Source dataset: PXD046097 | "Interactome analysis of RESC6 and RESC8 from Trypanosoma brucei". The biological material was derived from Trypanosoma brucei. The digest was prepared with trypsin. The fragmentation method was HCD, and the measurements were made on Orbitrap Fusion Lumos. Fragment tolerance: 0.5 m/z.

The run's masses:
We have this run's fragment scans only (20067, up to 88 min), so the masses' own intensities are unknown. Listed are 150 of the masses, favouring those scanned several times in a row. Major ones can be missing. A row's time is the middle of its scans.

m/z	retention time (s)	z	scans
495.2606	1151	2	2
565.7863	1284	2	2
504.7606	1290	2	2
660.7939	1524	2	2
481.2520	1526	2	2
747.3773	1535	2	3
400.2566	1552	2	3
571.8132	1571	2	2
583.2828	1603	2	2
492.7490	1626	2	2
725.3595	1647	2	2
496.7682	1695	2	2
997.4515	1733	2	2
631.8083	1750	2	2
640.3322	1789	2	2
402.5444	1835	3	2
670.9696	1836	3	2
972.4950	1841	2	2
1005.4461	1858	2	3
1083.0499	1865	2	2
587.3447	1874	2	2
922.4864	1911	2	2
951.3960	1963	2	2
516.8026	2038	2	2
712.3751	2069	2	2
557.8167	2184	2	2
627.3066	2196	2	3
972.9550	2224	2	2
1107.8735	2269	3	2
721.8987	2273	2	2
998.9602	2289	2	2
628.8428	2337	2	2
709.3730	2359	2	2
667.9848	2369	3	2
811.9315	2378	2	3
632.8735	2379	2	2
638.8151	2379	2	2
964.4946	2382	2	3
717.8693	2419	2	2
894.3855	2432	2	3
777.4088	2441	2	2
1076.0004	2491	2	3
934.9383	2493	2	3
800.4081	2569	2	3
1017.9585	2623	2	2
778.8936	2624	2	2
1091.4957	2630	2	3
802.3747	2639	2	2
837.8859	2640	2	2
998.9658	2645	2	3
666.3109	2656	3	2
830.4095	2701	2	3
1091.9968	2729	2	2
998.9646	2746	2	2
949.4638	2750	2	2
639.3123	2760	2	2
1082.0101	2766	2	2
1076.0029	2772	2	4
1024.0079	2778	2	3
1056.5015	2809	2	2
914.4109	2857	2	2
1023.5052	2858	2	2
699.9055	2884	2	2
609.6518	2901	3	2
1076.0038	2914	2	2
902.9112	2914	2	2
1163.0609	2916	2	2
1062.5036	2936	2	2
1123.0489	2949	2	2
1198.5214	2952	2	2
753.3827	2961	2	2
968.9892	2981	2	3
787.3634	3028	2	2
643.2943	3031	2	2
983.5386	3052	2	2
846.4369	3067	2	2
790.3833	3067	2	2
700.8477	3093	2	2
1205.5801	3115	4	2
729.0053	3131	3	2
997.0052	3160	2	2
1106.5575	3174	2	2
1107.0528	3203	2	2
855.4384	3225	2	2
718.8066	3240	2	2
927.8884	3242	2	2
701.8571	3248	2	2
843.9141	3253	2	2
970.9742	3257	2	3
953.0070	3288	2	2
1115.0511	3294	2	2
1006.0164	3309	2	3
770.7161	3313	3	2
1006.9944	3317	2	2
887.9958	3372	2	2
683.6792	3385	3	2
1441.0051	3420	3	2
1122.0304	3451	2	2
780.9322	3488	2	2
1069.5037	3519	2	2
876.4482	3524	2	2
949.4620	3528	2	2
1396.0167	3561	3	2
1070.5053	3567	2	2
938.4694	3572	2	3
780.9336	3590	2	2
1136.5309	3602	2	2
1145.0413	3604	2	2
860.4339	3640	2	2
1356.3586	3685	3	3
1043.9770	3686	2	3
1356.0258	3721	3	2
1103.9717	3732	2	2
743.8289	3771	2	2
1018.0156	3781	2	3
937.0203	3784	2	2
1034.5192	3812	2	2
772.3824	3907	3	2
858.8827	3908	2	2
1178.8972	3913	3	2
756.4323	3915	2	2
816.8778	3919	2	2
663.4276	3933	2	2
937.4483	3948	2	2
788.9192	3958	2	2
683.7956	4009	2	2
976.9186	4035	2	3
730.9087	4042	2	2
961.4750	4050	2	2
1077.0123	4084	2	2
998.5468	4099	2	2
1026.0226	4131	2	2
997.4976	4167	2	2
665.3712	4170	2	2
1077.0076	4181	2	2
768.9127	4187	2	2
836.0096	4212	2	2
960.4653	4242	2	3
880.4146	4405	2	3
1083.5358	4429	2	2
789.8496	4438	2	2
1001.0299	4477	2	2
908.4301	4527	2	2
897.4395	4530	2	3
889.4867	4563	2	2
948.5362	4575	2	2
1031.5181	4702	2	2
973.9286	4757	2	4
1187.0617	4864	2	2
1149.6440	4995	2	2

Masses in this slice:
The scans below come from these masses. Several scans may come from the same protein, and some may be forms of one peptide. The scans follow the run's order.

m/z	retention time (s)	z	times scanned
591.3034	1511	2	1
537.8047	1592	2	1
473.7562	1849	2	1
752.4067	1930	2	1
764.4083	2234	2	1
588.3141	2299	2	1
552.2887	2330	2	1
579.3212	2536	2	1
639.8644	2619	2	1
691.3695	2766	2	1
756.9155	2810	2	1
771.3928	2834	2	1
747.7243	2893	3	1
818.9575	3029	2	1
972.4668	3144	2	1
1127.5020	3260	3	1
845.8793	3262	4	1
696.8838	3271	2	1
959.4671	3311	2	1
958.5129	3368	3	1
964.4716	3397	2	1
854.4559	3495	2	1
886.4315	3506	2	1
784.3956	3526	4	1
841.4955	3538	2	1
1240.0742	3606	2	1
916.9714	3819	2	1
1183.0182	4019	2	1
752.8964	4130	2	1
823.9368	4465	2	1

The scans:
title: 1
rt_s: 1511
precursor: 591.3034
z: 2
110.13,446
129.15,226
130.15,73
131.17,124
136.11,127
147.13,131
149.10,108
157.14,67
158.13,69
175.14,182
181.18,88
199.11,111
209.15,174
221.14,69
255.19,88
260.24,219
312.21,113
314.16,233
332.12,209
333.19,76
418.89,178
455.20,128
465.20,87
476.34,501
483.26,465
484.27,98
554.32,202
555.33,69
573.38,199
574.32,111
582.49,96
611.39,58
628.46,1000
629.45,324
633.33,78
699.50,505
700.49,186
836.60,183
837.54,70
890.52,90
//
Explained peaks: 110.13 imm H | 130.15 b1 | 157.14 y1-H2O | 158.13 y1-NH3 | 175.14 y1 | 199.11 b2-H2O | 418.89 y8++ | 455.20 a4 | 465.20 b4-H2O | 483.26 b4 | 484.27 b4 iso1 | 554.32 b5 | 555.33 b5 iso1 | 582.49 p-H2O++ | 611.39 y6-NH3 | 628.46 y6 | 629.45 y6 iso1 | 633.33 b6-H2O | 699.50 y7 | 700.49 y7 iso1 | 836.60 y8 | 837.54 y8 iso1
Candidate peptides:
1. [Acetyl]-SSEHAPVVASR (prob. 99%)
From: Mitochondrial carrier protein, putative (10C8.285, Q587G5)

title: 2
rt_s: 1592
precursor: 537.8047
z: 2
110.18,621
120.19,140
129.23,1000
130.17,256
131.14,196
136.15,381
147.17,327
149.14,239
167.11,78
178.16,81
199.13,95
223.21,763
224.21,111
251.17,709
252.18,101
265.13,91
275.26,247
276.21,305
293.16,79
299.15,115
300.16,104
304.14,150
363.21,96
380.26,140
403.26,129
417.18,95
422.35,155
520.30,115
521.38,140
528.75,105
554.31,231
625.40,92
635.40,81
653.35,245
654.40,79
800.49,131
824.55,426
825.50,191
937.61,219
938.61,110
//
Explained peaks: 120.19 imm F | 129.23 y1-H2O | 147.17 y1 | 223.21 a2 | 251.17 b2 | 275.26 y2 | 422.35 y3 | 521.38 y4 | 528.75 p-H2O++ | 554.31 b5 | 625.40 a6 | 635.40 b6-H2O | 653.35 b6 | 654.40 b6 iso1 | 800.49 b7 | 824.55 y7 | 825.50 y7 iso1 | 937.61 y8 | 938.61 y8 iso1
Candidate peptides:
1. HLTSDVFKK (prob. 99%)
From: Arginine kinase (Tb09.160.4560, Q38EV2)

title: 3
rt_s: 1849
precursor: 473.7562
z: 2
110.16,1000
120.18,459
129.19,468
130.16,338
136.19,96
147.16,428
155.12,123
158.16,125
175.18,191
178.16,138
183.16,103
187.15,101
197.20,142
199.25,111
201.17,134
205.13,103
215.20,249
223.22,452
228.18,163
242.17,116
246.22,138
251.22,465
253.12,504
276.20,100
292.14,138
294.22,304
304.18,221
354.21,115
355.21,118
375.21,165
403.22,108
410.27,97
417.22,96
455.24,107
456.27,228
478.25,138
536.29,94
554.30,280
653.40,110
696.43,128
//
Relative to scan 2, this peptide measures about 128.10 Da lighter. The peaks in common include scan 2's b2, b5, b6 and y1. Moved by the same mass: scan 2's y3 to 294.22 (y2 here), y7 to 696.43 (y6 here).
Explained peaks: 120.18 imm F | 129.19 y1-H2O | 147.16 y1 | 223.22 a2 | 251.22 b2 | 276.20 y2-H2O | 294.22 y2 | 375.21 y3-H2O | 536.29 b5-H2O | 554.30 b5 | 653.40 b6 | 696.43 y6
Candidate peptides:
1. HLTSDVFK (prob. 99%)
From: Arginine kinase (Tb09.160.4560, Q38EV2)

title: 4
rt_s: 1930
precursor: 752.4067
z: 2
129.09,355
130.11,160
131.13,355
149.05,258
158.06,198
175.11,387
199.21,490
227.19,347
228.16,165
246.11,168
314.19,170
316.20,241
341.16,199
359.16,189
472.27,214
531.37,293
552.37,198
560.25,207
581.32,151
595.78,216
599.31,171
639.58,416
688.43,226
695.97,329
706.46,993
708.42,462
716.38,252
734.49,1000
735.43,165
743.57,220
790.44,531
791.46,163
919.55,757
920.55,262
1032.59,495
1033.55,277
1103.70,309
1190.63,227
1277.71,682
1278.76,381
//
Explained peaks: 158.06 y1-NH3 | 175.11 y1 | 199.21 a2 | 227.19 b2 | 314.19 b3 | 472.27 b5 | 531.37 y4 | 552.37 y10++ | 595.78 y11++ | 639.58 y12++ | 695.97 y13++ | 716.38 y6-NH3 | 743.57 p-H2O++ | 790.44 y7 | 791.46 y7 iso1 | 919.55 y8 | 920.55 y8 iso1 | 1032.59 y9 | 1033.55 y9 iso1 | 1103.70 y10 | 1190.63 y11 | 1277.71 y12 | 1278.76 y12 iso1
Candidate peptides:
1. ILSSAIEGSDKVER (prob. 99%)
From: Trans-sialidase (Tb07.25D22.110, Q57XJ2)

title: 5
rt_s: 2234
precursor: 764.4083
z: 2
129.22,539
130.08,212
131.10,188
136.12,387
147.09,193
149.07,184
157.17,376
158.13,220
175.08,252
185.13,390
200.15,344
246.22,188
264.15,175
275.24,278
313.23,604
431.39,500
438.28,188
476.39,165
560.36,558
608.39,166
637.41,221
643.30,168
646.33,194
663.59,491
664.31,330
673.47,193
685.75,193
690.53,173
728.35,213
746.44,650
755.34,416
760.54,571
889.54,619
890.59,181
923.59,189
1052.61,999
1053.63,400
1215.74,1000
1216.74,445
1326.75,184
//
Explained peaks: 129.22 y1-H2O | 136.12 imm Y | 147.09 y1 | 157.17 a2 | 185.13 b2 | 275.24 y2 | 313.23 b3 | 431.39 y4 | 476.39 b4 | 560.36 y5 | 608.39 y10++ | 673.47 y6 | 755.34 p-H2O++ | 760.54 y7 | 889.54 y8 | 890.59 y8 iso1 | 1052.61 y9 | 1053.63 y9 iso1 | 1215.74 y10 | 1216.74 y10 iso1 | 1326.75 y11-NH3
Candidate peptides:
1. LAQYYESIEGVKK (prob. 99%)
From: Adenylate kinase, putative (1F7.200, Q586D5)

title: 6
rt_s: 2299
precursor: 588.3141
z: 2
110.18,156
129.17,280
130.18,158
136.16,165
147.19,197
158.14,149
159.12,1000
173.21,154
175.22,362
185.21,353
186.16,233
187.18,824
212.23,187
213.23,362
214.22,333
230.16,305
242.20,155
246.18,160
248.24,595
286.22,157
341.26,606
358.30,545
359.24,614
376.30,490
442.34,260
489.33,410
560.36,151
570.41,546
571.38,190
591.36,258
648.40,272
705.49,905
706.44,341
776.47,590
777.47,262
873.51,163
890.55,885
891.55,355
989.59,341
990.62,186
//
Explained peaks: 158.14 y1-NH3 | 159.12 a2 | 175.22 y1 | 187.18 b2 | 246.18 y2 | 286.22 b3 | 591.36 y5 | 648.40 y6 | 705.49 y7 | 706.44 y7 iso1 | 776.47 y8 | 777.47 y8 iso1 | 873.51 y9-NH3 | 890.55 y9 | 891.55 y9 iso1 | 989.59 y10 | 990.62 y10 iso1
Candidate peptides:
1. SVVNAGGPFTAR (prob. 99%)
From: Glycerol-3-phosphate dehydrogenase (Tb11.02.5280, Q384S7)

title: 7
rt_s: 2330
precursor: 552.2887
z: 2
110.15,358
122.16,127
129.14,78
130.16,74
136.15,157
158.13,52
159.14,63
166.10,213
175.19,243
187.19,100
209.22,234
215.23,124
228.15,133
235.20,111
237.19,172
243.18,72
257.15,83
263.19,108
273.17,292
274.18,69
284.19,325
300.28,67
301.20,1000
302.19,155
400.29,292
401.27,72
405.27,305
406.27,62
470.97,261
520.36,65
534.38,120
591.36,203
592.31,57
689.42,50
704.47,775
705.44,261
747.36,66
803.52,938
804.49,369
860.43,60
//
Explained peaks: 110.15 imm H | 158.13 y1-NH3 | 175.19 y1 | 257.15 y2-NH3 or b4++ | 273.17 a2 | 301.20 b2 | 400.29 b3 | 401.27 b3 iso1 | 405.27 y3 | 406.27 y3 iso1 | 470.97 y8++ | 520.36 y4 | 591.36 y5 | 592.31 y5 iso1 | 704.47 y6 | 705.44 y6 iso1 | 803.52 y7 | 804.49 y7 iso1
Candidate peptides:
1. YHVLADMVR (prob. 99%)
From: Glycerol-3-phosphate dehydrogenase (Tb11.02.5280, Q384S7)

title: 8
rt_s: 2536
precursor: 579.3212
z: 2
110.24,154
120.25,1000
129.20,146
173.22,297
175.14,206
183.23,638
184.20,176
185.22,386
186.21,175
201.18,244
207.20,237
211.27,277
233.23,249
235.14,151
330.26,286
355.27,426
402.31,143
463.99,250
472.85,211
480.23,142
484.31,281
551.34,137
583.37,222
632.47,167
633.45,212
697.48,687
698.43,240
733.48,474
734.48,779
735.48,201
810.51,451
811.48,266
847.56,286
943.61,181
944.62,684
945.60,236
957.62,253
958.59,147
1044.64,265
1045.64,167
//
Explained peaks: 110.24 imm H | 120.25 imm F | 129.20 y1-H2O | 173.22 a2 | 183.23 b2-H2O | 201.18 b2 | 330.26 b3-H2O | 355.27 y3 | 484.31 y4 | 583.37 y5 | 697.48 y6 | 698.43 y6 iso1 | 810.51 y7 | 811.48 y7 iso1 | 957.62 y8 | 958.59 y8 iso1 | 1044.64 y9 | 1045.64 y9 iso1
Candidate peptides:
1. LSFLNVEHAK (prob. 99%)
From: Glycerol-3-phosphate dehydrogenase (Tb11.02.5280, Q384S7)

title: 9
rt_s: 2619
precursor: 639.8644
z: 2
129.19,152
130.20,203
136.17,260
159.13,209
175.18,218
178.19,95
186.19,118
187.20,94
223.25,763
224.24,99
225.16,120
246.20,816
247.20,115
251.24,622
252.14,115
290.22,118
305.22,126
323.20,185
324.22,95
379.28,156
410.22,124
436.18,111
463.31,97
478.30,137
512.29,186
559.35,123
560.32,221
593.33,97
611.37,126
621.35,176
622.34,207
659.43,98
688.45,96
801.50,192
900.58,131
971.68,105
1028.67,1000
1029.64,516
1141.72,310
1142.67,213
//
Explained peaks: 175.18 y1 | 223.25 a2 | 246.20 y2 | 251.24 b2 | 290.22 b3-H2O | 379.28 b4 | 478.30 b5 | 559.35 y5 | 688.45 y6 | 801.50 y7 | 900.58 y8 | 971.68 y9 | 1028.67 y10 | 1029.64 y10 iso1 | 1141.72 y11 | 1142.67 y11 iso1
Candidate peptides:
1. HLGAVIEVVDAR (prob. 99%)
From: Adenylate kinase, putative (1F7.200, Q586D5)

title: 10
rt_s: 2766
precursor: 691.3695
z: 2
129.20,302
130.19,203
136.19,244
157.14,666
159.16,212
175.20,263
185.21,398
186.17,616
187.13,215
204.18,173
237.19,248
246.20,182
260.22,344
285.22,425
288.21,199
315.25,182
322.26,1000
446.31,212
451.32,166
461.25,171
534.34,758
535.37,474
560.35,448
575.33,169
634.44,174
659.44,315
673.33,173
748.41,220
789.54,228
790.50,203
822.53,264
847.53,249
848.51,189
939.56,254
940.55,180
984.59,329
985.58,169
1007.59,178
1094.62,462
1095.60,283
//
Explained peaks: 157.14 y1-H2O | 175.20 y1 | 186.17 b2 | 285.22 b3 | 322.26 y2 | 534.34 y4 | 634.44 b6 | 748.41 y6 | 847.53 y7 | 984.59 y8 | 985.58 y8 iso1
Candidate peptides:
1. ANVIHVVDPDFR (prob. 99%)
From: Macro domain-containing protein (Tb11.01.1900, Q383R5)

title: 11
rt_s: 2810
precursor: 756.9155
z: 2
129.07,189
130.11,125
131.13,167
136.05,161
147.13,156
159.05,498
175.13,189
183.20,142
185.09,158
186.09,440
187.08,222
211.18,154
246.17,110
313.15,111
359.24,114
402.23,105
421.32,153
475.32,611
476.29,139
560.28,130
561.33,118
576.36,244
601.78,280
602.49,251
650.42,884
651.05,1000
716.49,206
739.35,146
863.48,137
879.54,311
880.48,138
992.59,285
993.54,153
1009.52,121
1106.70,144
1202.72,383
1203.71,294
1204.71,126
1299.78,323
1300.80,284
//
Explained peaks: 136.05 imm Y | 175.13 y1 | 186.09 a2 | 359.24 y3 | 650.42 y11++ | 716.49 y6 | 879.54 y7 | 880.48 y7 iso1 | 992.59 y8 | 993.54 y8 iso1 | 1202.72 y10 | 1203.71 y10 iso1 | 1299.78 y11 | 1300.80 y11 iso1
Candidate peptides:
1. NVPPLLYQQTPSR (prob. 99%)
From: Glycerol-3-phosphate dehydrogenase (Tb11.02.5280, Q384S7)

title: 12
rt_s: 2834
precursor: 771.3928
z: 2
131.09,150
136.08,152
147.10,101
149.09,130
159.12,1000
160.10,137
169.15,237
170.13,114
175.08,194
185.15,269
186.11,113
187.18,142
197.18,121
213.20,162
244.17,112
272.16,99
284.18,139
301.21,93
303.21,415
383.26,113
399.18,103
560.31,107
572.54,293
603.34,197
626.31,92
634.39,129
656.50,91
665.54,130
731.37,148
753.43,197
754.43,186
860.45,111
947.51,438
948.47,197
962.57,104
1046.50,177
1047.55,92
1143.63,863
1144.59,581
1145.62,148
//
Explained peaks: 159.12 imm W | 175.08 y1 | 185.15 a2 | 213.20 b2 | 303.21 y2 | 399.18 b3 | 572.54 y10++ | 603.34 y5 | 656.50 y11-H2O++ | 665.54 y11++ | 731.37 y6 | 860.45 y7 | 947.51 y8 | 948.47 y8 iso1 | 1046.50 y9 | 1047.55 y9 iso1 | 1143.63 y10 | 1144.59 y10 iso1
Candidate peptides:
1. VLWPVSEQGQDQR (prob. 99%)
From: Trans-sialidase (Tb07.25D22.110, Q57XJ2)

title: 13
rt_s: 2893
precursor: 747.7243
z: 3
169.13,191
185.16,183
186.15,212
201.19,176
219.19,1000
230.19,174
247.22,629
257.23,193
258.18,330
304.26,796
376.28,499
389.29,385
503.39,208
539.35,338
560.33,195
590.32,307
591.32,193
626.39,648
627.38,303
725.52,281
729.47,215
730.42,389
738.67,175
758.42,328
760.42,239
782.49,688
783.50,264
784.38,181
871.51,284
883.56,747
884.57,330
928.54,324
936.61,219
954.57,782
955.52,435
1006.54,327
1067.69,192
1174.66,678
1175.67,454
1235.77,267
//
Explained peaks: 219.19 a2 | 230.19 b2-NH3 | 247.22 b2 | 257.23 y2-H2O | 258.18 y2-NH3 | 304.26 b3 | 376.28 y3 | 539.35 y4 | 626.39 y5 | 627.38 y5 iso1 | 725.52 y6 | 730.42 b15++ | 782.49 y7 | 783.50 y7 iso1 | 883.56 y8 | 884.57 y8 iso1 | 936.61 y9-H2O | 954.57 y9 | 955.52 y9 iso1 | 1006.54 b10 | 1067.69 y10 | 1174.66 b12 | 1175.67 b12 iso1 | 1235.77 y12
Candidate peptides:
1. VFGISSGKDDPAIATGVSYTQK (prob. 99%)
From: Choline dehydrogenase, putative (Tb10.70.7840, Q38CJ1)

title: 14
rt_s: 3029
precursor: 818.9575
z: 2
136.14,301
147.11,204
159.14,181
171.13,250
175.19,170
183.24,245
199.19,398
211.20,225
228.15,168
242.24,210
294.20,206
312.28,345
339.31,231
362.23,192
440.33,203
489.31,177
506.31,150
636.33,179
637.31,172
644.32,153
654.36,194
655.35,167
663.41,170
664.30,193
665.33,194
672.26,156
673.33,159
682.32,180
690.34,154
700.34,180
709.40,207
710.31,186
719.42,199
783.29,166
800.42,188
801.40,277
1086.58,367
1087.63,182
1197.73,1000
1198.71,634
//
Explained peaks: 136.14 imm Y | 147.11 y1 | 171.13 a2 | 199.19 b2 | 294.20 b3-H2O | 312.28 b3 | 362.23 y4 | 440.33 b4 | 654.36 y12-H2O++ | 663.41 y12++ | 709.40 y7 | 1197.73 y11 | 1198.71 y11 iso1
Candidate peptides:
1. TPLKPLYDFTVAGSK (prob. 90%)
From: Trans-sialidase (Tb07.25D22.110, Q57XJ2)

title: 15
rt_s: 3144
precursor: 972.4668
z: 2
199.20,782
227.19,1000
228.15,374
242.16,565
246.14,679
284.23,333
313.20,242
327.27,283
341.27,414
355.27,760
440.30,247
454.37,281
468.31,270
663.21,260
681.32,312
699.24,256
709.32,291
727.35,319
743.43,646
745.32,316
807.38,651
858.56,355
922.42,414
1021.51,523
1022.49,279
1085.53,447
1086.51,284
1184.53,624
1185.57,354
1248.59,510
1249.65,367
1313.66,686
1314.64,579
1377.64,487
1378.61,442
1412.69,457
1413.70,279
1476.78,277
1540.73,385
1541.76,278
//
Explained peaks: 199.20 a2 | 227.19 b2 | 246.14 y2 | 440.30 a5 | 468.31 b5 | 807.38 y7 | 922.42 y8 | 1085.53 y9 | 1086.51 y9 iso1 | 1248.59 y10 | 1249.65 y10 iso1 | 1377.64 y11 | 1378.61 y11 iso1 | 1476.78 y12
Candidate peptides:
1. ILLGAVEYYDGQM[Oxidation]NDAR (prob. 99%)
From: Glycerol-3-phosphate dehydrogenase (Tb11.02.5280, Q384S7)

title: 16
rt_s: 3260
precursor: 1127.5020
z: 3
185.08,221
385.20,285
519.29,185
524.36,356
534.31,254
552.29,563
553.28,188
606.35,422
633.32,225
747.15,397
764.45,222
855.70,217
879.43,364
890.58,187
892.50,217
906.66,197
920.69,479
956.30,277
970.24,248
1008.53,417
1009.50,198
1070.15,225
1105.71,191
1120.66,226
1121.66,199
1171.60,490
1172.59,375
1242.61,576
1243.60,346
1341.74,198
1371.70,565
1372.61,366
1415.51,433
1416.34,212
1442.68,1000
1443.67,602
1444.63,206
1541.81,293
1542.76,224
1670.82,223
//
Explained peaks: 185.08 b2 | 519.29 y4 | 524.36 a5 | 534.31 b5-H2O | 552.29 b5 | 553.28 b5 iso1 | 606.35 y5 | 747.15 b14++ | 764.45 b7 | 879.43 y7 | 892.50 b8 | 920.69 b17++ | 970.24 b18++ | 1008.53 y8 | 1009.50 y8 iso1 | 1070.15 b20++ | 1105.71 b21++ | 1120.66 b11 | 1121.66 b11 iso1 | 1171.60 y9 | 1172.59 y9 iso1 | 1242.61 y10 | 1243.60 y10 iso1 | 1371.70 y11 | 1372.61 y11 iso1 | 1415.51 y25++ | 1442.68 y12 | 1443.67 y12 iso1 | 1541.81 y13 | 1542.76 y13 iso1 | 1670.82 y14
Candidate peptides:
1. ALETHPDQGGNKEDFAEVAEAYEC[Carbamidomethyl]LSNEEK (prob. 99%)
From: Chaperone protein DNAJ, putative (Tb09.211.3680, Q38DE1)

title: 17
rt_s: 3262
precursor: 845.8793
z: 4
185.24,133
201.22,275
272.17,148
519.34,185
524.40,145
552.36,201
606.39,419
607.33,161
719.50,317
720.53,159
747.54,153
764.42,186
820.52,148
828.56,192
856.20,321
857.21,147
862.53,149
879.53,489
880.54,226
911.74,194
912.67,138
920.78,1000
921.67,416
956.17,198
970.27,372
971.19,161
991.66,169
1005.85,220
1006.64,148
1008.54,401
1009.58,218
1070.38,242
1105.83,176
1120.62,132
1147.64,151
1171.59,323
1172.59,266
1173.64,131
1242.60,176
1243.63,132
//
Same neutral mass as scan 16, in a different charge state and at about the same time. The peaks in common include that scan's b20++, b21++, y4, y5, y7, y8, y9 and y10.
Explained peaks: 185.24 b2 | 519.34 y4 | 524.40 a5 | 552.36 b5 | 606.39 y5 | 607.33 y5 iso1 | 719.50 y6 | 720.53 y6 iso1 | 764.42 b7 | 820.52 b15++ | 856.20 b16++ | 862.53 y15-H2O++ or y7-NH3 | 879.53 y7 | 880.54 y7 iso1 | 911.74 b17-H2O++ or y24+++ | 920.78 b17++ | 970.27 b18++ | 1005.85 b19++ | 1008.54 y8 | 1009.58 y8 iso1 | 1070.38 b20++ | 1105.83 b21++ | 1120.62 b11 | 1171.59 y9 | 1172.59 y9 iso1 | 1242.60 y10 | 1243.63 y10 iso1
Candidate peptides:
1. ALETHPDQGGNKEDFAEVAEAYEC[Carbamidomethyl]LSNEEK (prob. 99%)
From: Chaperone protein DNAJ, putative (Tb09.211.3680, Q38DE1)

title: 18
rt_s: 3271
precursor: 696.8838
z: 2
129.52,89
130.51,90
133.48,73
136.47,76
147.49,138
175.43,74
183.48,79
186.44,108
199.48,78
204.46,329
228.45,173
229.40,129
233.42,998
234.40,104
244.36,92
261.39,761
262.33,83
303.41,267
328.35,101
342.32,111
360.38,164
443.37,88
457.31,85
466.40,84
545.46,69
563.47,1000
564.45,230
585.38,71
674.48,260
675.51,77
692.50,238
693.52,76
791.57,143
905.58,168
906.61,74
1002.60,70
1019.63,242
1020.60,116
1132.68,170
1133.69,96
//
Explained peaks: 204.46 y2 | 233.42 a2 | 261.39 b2 | 303.41 y3 | 466.40 y4 | 545.46 y5-H2O | 563.47 y5 | 564.45 y5 iso1 | 585.38 b5-NH3 | 674.48 y6-H2O | 692.50 y6 | 693.52 y6 iso1 | 791.57 y7 | 905.58 y8 | 906.61 y8 iso1 | 1002.60 y9-NH3 | 1019.63 y9 | 1020.60 y9 iso1 | 1132.68 y10 | 1133.69 y10 iso1
Candidate peptides:
1. FLLNNVEPYVGK (prob. 99%)
From: Glycerol-3-phosphate dehydrogenase (Tb11.02.5280, Q384S7)

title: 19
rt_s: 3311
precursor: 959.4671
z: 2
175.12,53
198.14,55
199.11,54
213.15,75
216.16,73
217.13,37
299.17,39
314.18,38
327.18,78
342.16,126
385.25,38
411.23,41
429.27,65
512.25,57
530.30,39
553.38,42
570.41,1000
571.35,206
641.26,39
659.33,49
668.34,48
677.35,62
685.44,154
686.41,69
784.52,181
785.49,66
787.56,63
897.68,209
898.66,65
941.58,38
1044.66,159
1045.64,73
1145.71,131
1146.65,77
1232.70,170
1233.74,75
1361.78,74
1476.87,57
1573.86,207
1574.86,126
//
Explained peaks: 175.12 y1 | 198.14 b3-H2O | 216.16 b3 | 327.18 b4-H2O | 385.25 y3-NH3 | 553.38 y5-NH3 | 570.41 y5 | 571.35 y5 iso1 | 668.34 b7-H2O | 685.44 y6 | 784.52 y7 | 785.49 y7 iso1 | 787.56 y14++ | 897.68 y8 | 898.66 y8 iso1 | 1044.66 y9 | 1045.64 y9 iso1 | 1145.71 y10 | 1146.65 y10 iso1 | 1232.70 y11 | 1361.78 y12 | 1476.87 y13 | 1573.86 y14 | 1574.86 y14 iso1
Candidate peptides:
1. AGSEPDESTFIVDPANLR (prob. 99%)
From: Macro domain-containing protein (Tb11.01.1900, Q383R5)

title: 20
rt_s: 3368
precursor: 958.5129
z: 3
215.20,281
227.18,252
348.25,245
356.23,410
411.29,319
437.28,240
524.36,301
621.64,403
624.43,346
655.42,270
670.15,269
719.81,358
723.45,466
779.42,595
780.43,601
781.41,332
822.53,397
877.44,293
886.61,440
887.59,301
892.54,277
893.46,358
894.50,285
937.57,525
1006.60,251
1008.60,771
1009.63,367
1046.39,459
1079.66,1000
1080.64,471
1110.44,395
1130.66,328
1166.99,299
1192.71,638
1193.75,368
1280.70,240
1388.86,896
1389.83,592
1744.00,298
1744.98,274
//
Explained peaks: 215.20 b4++ | 227.18 b2-H2O | 356.23 y3-H2O | 524.36 b5-H2O | 624.43 y5 | 655.42 b6 | 670.15 b12-H2O++ | 723.45 y6 | 822.53 y7 | 877.44 y24+++ | 937.57 y8 | 1008.60 y9 | 1009.63 y9 iso1 | 1046.39 y19++ | 1079.66 y10 | 1080.64 y10 iso1 | 1110.44 y20++ | 1130.66 b10 | 1166.99 y21++ | 1192.71 y11 | 1193.75 y11 iso1 | 1388.86 y13 | 1389.83 y13 iso1 | 1744.00 y16 | 1744.98 y16 iso1
Candidate peptides:
1. EDPSLLKPLHPEEPVLAADVVYSAQR (prob. 90%)
From: Glycerol-3-phosphate dehydrogenase (Tb11.02.5280, Q384S7)

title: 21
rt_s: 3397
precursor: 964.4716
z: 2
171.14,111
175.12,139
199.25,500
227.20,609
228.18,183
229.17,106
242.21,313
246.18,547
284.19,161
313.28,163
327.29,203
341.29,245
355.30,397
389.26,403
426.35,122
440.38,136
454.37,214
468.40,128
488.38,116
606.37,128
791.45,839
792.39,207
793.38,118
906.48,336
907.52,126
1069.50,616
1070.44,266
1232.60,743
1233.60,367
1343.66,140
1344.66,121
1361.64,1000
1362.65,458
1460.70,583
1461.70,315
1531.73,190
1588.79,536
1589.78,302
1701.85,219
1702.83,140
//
Compared with scan 15, the neutral mass is about 15.99 Da lighter. Shared peaks include that scan's b2, b5 and y2. Moved by the same mass: that scan's y7 to 791.45, y8 to 906.48, y9 to 1069.50, y10 to 1232.60, y11 to 1361.64.
Explained peaks: 175.12 y1 | 199.25 a2 | 227.20 b2 | 246.18 y2 | 440.38 a5 | 468.40 b5 | 606.37 y5 | 791.45 y7 | 792.39 y7 iso1 | 906.48 y8 | 907.52 y8 iso1 | 1069.50 y9 | 1070.44 y9 iso1 | 1232.60 y10 | 1233.60 y10 iso1 | 1343.66 y11-H2O | 1344.66 y11-H2O iso1 | 1361.64 y11 | 1362.65 y11 iso1 | 1460.70 y12 | 1461.70 y12 iso1 | 1531.73 y13 | 1588.79 y14 | 1589.78 y14 iso1 | 1701.85 y15 | 1702.83 y15 iso1
Candidate peptides:
1. ILLGAVEYYDGQMNDAR (prob. 99%)
From: Glycerol-3-phosphate dehydrogenase (Tb11.02.5280, Q384S7)

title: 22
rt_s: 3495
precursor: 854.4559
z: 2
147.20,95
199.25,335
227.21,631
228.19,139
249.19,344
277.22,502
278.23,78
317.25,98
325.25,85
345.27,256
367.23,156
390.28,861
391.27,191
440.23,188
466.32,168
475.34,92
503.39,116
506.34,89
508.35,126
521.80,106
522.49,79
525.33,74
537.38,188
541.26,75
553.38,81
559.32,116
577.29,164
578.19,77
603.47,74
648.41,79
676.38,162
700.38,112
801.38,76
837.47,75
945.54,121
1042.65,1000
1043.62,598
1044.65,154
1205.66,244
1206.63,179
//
Explained peaks: 147.20 y1 | 199.25 a2 | 227.21 b2 | 367.23 y3 | 390.28 b3 | 391.27 b3 iso1 | 466.32 y4 | 475.34 a4 | 503.39 b4 | 521.80 y10++ | 537.38 y5 | 603.47 y11++ | 648.41 b5-H2O | 700.38 y6 | 801.38 y7 | 945.54 y9 | 1042.65 y10 | 1043.62 y10 iso1 | 1205.66 y11 | 1206.63 y11 iso1
Candidate peptides:
1. LLYLYPGSTYAVGYK (prob. 99%)
From: Mitochondrial carrier protein, putative (10C8.285, Q587G5)

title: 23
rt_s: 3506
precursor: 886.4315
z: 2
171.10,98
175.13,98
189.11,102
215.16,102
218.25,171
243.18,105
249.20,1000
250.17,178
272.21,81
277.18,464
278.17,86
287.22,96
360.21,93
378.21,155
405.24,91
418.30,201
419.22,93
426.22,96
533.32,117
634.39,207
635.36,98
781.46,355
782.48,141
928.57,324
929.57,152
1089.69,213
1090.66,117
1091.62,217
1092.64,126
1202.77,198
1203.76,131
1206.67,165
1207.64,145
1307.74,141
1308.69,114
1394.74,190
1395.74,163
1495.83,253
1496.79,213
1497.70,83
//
Explained peaks: 218.25 y2 | 249.20 a2 | 277.18 b2 | 360.21 b3-H2O | 378.21 b3 | 418.30 y4 | 533.32 y5 | 634.39 y6 | 635.36 y6 iso1 | 781.46 y7 | 782.48 y7 iso1 | 928.57 y8 | 929.57 y8 iso1 | 1091.62 y9 | 1092.64 y9 iso1 | 1206.67 y10 | 1207.64 y10 iso1 | 1307.74 y11 | 1308.69 y11 iso1 | 1394.74 y12 | 1395.74 y12 iso1 | 1495.83 y13 | 1496.79 y13 iso1
Candidate peptides:
1. YLTSTDYFFTDTVAK (prob. 99%)
From: Trans-sialidase (Tb07.25D22.110, Q57XJ2)

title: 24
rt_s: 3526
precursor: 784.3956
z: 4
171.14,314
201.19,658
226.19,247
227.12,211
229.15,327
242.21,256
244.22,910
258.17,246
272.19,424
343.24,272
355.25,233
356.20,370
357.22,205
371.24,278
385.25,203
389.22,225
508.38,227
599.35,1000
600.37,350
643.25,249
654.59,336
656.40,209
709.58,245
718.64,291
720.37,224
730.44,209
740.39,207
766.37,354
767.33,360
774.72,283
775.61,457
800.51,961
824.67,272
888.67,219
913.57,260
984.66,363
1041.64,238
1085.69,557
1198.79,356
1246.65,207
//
Explained peaks: 201.19 a2 | 226.19 y2-H2O | 229.15 b2 | 244.22 y2 | 355.25 y3-H2O | 371.24 b3-H2O | 389.22 b3 | 599.35 y5 | 600.37 y5 iso1 | 654.59 y11++ | 709.58 y13-H2O++ | 718.64 y13++ | 824.67 y15++ | 888.67 y16++ | 1041.64 y9 | 1246.65 b10
Candidate peptides:
1. VEC[Carbamidomethyl]KPC[Carbamidomethyl]ITEELQVIGAHELETVPEEPK (prob. 90%)
From: Glycerol-3-phosphate dehydrogenase (Tb11.02.5280, Q384S7)

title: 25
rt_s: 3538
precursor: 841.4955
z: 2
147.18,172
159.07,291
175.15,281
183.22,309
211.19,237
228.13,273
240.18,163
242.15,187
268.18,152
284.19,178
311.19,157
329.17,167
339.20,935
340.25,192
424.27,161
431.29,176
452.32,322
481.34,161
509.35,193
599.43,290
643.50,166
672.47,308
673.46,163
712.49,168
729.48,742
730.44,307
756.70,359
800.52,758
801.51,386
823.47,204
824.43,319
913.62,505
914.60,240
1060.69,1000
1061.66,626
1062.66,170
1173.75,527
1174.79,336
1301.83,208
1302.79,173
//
Explained peaks: 175.15 y1 | 240.18 a3 | 268.18 b3 | 481.34 a5 | 509.35 b5 | 672.47 y7 | 673.46 y7 iso1 | 712.49 y8-NH3 | 729.48 y8 | 730.44 y8 iso1 | 756.70 y15++ | 800.52 y9 | 801.51 y9 iso1 | 913.62 y10 | 914.60 y10 iso1 | 1060.69 y11 | 1061.66 y11 iso1 | 1173.75 y12 | 1174.79 y12 iso1 | 1301.83 y13 | 1302.79 y13 iso1
Candidate peptides:
1. GIPLQIFIAGPAGSGKR (prob. 99%)
From: Adenylate kinase, putative (1F7.200, Q586D5)

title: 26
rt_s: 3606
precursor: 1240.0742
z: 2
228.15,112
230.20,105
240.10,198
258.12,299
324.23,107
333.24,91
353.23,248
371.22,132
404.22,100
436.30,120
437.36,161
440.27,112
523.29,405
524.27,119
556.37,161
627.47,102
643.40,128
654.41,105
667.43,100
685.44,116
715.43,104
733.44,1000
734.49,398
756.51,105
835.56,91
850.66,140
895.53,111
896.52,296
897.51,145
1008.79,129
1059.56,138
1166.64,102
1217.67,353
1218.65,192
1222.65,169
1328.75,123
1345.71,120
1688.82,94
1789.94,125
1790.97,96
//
Explained peaks: 230.20 a2 | 240.10 b2-H2O | 258.12 b2 | 353.23 b3-H2O | 371.22 b3 | 436.30 y4 | 440.27 b4-H2O | 523.29 y5 | 524.27 y5 iso1 | 715.43 y7-H2O | 733.44 y7 | 734.49 y7 iso1 | 895.53 y16++ | 896.52 y8 | 897.51 y8 iso1 | 1059.56 y9 | 1166.64 y21-H2O++ | 1217.67 y11 | 1218.65 y11 iso1 | 1328.75 y12-NH3 | 1345.71 y12 | 1688.82 y15 | 1789.94 y16 | 1790.97 y16 iso1
Candidate peptides:
1. EQLSTMTDDLQGTYYPLSGMTK (prob. 99%)
From: Arginine kinase (Tb09.160.4560, Q38EV2)

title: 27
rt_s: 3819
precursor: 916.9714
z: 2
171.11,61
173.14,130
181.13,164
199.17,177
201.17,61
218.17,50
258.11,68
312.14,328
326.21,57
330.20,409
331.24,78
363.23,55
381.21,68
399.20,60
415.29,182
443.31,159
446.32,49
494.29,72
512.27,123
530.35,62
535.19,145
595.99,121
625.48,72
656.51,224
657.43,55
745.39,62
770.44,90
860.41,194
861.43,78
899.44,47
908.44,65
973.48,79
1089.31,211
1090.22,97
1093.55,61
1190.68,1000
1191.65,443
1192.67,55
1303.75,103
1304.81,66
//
Explained peaks: 173.14 a2 | 218.17 y2 | 381.21 b4-H2O | 399.20 b4 | 446.32 y4 | 512.27 b5-H2O | 530.35 b5 | 595.99 y10++ | 625.48 b6-H2O | 656.51 y6 | 657.43 y6 iso1 | 770.44 y7 | 1093.55 y9 | 1190.68 y10 | 1191.65 y10 iso1 | 1303.75 y11 | 1304.81 y11 iso1
Candidate peptides:
1. SIPTMIPC[Carbamidomethyl]YNPIDIAK (prob. 99%)
From: Glycerol-3-phosphate dehydrogenase (Tb11.02.5280, Q384S7)

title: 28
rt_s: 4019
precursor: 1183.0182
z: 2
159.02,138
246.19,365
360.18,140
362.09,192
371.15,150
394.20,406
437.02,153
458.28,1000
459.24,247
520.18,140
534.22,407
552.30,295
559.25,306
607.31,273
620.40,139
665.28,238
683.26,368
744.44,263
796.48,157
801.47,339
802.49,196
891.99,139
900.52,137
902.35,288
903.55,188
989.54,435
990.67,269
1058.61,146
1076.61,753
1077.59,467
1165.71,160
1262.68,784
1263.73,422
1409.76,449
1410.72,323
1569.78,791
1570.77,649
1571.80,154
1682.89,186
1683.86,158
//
Explained peaks: 246.19 y2 | 437.02 b4 | 458.28 y4 | 459.24 y4 iso1 | 534.22 b5-H2O | 552.30 b5 | 559.25 y5 | 665.28 b6-H2O | 683.26 b6 | 744.44 y7 | 796.48 b7 | 801.47 y8 | 802.49 y8 iso1 | 902.35 y9 | 989.54 y10 | 990.67 y10 iso1 | 1058.61 y11-H2O | 1076.61 y11 | 1077.59 y11 iso1 | 1262.68 y12 | 1263.73 y12 iso1 | 1409.76 y13 | 1410.72 y13 iso1 | 1569.78 y14 | 1570.77 y14 iso1 | 1682.89 y15 | 1683.86 y15 iso1
Candidate peptides:
1. SAYDDMIC[Carbamidomethyl]FWSSTGGQTPDVK (prob. 99%)
From: Choline dehydrogenase, putative (Tb10.70.7840, Q38CJ1)

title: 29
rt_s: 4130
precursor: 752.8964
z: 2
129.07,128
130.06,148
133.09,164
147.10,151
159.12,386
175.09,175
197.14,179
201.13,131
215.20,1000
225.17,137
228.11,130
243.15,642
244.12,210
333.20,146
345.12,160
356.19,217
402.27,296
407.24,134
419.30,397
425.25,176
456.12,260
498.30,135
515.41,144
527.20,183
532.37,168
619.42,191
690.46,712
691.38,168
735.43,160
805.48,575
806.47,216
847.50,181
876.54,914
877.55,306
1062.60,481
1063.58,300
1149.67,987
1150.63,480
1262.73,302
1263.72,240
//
Explained peaks: 159.12 imm W | 175.09 y1 | 215.20 a2 | 225.17 b2-H2O | 243.15 b2 | 356.19 b3 | 402.27 y3-NH3 | 419.30 y3 | 425.25 b4-H2O | 515.41 y4-NH3 | 532.37 y4 | 619.42 y5 | 690.46 y6 | 691.38 y6 iso1 | 805.48 y7 | 806.47 y7 iso1 | 876.54 y8 | 877.55 y8 iso1 | 1062.60 y9 | 1063.58 y9 iso1 | 1149.67 y10 | 1150.63 y10 iso1 | 1262.73 y11 | 1263.72 y11 iso1
Candidate peptides:
1. EIISWADASLPFR (prob. 99%)
From: Uncharacterized protein (Tb11.02.4330, Q385C2)

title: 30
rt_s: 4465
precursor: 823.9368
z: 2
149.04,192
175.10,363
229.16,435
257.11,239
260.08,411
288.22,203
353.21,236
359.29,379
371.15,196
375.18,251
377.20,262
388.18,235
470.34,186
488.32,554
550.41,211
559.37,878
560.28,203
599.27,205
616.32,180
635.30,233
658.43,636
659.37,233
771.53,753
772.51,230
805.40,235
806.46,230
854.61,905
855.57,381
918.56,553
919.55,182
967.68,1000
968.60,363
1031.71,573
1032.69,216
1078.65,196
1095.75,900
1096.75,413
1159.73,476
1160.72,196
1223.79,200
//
Explained peaks: 175.10 y1 | 229.16 b2 | 288.22 y2 | 359.29 y3 | 470.34 y4-H2O or b4-H2O | 488.32 y4 | 559.37 y5 | 560.28 y5 iso1 | 599.27 b5-NH3 | 616.32 b5 | 658.43 y6 | 659.37 y6 iso1 | 771.53 y7 | 772.51 y7 iso1 | 918.56 y8 | 919.55 y8 iso1 | 1031.71 y9 | 1032.69 y9 iso1 | 1159.73 y10 | 1160.72 y10 iso1
Candidate peptides:
1. LDMQQLM[Oxidation]LVAEALR (prob. 99%)
From: Glycerol-3-phosphate dehydrogenase (Tb11.02.5280, Q384S7)

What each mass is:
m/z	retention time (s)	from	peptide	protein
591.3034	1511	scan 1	[Acetyl]-SSEHAPVVASR	10C8.285
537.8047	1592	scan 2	HLTSDVFKK	Arginine kinase (Q38EV2)
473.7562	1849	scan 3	HLTSDVFK	Arginine kinase (Q38EV2)
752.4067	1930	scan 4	ILSSAIEGSDKVER	Tb07.25D22.110
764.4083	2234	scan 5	LAQYYESIEGVKK	1F7.200
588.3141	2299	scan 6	SVVNAGGPFTAR	Glycerol-3-phosphate dehydrogenase (Q384S7)
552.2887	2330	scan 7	YHVLADMVR	Glycerol-3-phosphate dehydrogenase (Q384S7)
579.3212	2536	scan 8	LSFLNVEHAK	Glycerol-3-phosphate dehydrogenase (Q384S7)
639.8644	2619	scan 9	HLGAVIEVVDAR	1F7.200
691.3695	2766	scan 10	ANVIHVVDPDFR	Macro domain-containing protein (Q383R5)
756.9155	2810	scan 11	NVPPLLYQQTPSR	Glycerol-3-phosphate dehydrogenase (Q384S7)
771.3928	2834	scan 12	VLWPVSEQGQDQR	Tb07.25D22.110
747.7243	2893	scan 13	VFGISSGKDDPAIATGVSYTQK	Choline dehydrogenase, putative (Q38CJ1)
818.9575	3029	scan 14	TPLKPLYDFTVAGSK	Tb07.25D22.110
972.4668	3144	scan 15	ILLGAVEYYDGQM[Oxidation]NDAR	Glycerol-3-phosphate dehydrogenase (Q384S7)
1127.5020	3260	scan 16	ALETHPDQGGNKEDFAEVAEAYEC[Carbamidomethyl]LSNEEK	Chaperone protein DNAJ, putative (Q38DE1)
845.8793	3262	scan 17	ALETHPDQGGNKEDFAEVAEAYEC[Carbamidomethyl]LSNEEK	Chaperone protein DNAJ, putative (Q38DE1)
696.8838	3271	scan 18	FLLNNVEPYVGK	Glycerol-3-phosphate dehydrogenase (Q384S7)
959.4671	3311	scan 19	AGSEPDESTFIVDPANLR	Macro domain-containing protein (Q383R5)
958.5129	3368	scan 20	EDPSLLKPLHPEEPVLAADVVYSAQR	Glycerol-3-phosphate dehydrogenase (Q384S7)
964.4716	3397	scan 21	ILLGAVEYYDGQMNDAR	Glycerol-3-phosphate dehydrogenase (Q384S7)
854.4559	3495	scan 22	LLYLYPGSTYAVGYK	10C8.285
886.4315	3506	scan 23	YLTSTDYFFTDTVAK	Tb07.25D22.110
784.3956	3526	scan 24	VEC[Carbamidomethyl]KPC[Carbamidomethyl]ITEELQVIGAHELETVPEEPK	Glycerol-3-phosphate dehydrogenase (Q384S7)
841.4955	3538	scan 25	GIPLQIFIAGPAGSGKR	1F7.200
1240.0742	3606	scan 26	EQLSTMTDDLQGTYYPLSGMTK	Arginine kinase (Q38EV2)
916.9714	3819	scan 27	SIPTMIPC[Carbamidomethyl]YNPIDIAK	Glycerol-3-phosphate dehydrogenase (Q384S7)
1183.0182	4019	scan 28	SAYDDMIC[Carbamidomethyl]FWSSTGGQTPDVK	Choline dehydrogenase, putative (Q38CJ1)
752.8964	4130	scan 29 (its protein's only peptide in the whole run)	EIISWADASLPFR	Uncharacterized protein (Q385C2) (rests on one peptide)
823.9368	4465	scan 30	LDMQQLM[Oxidation]LVAEALR	Glycerol-3-phosphate dehydrogenase (Q384S7)

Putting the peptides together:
- Scans 1 and 22: 2 peptides of Mitochondrial carrier protein, putative (10C8.285, Q587G5). These scans cover residues 2-12 and 78-92 of its 312 residues.
- Scans 2, 3 and 26: 3 peptides of Arginine kinase (Tb09.160.4560, Q38EV2). These scans cover residues 52-60 and 176-197 of its 404 residues.
- Scans 4, 12, 14 and 23: 4 peptides of Trans-sialidase (Tb07.25D22.110, Q57XJ2). These scans cover residues 114-127, 152-166, 258-272 and 575-587 of its 771 residues.
- Scans 5, 9 and 25: 3 peptides of Adenylate kinase, putative (1F7.200, Q586D5). These scans cover residues 47-63 and 216-240 of its 260 residues.
- Scans 6, 7, 8, 11, 15, 18, 20, 21, 24, 27 and 30: 10 peptides of Glycerol-3-phosphate dehydrogenase (Tb11.02.5280, Q384S7). These scans cover residues 38-50, 126-139, 154-169, 215-231, 287-298, 375-386, 461-487, 506-540 and 556-565 of its 603 residues.
- Scans 10 and 19: 2 peptides of Macro domain-containing protein (Tb11.01.1900, Q383R5). These scans cover residues 86-103 and 152-163 of its 269 residues.
- Scans 13 and 28: 2 peptides of Choline dehydrogenase, putative (Tb10.70.7840, Q38CJ1). These scans cover residues 231-252 and 338-358 of its 525 residues.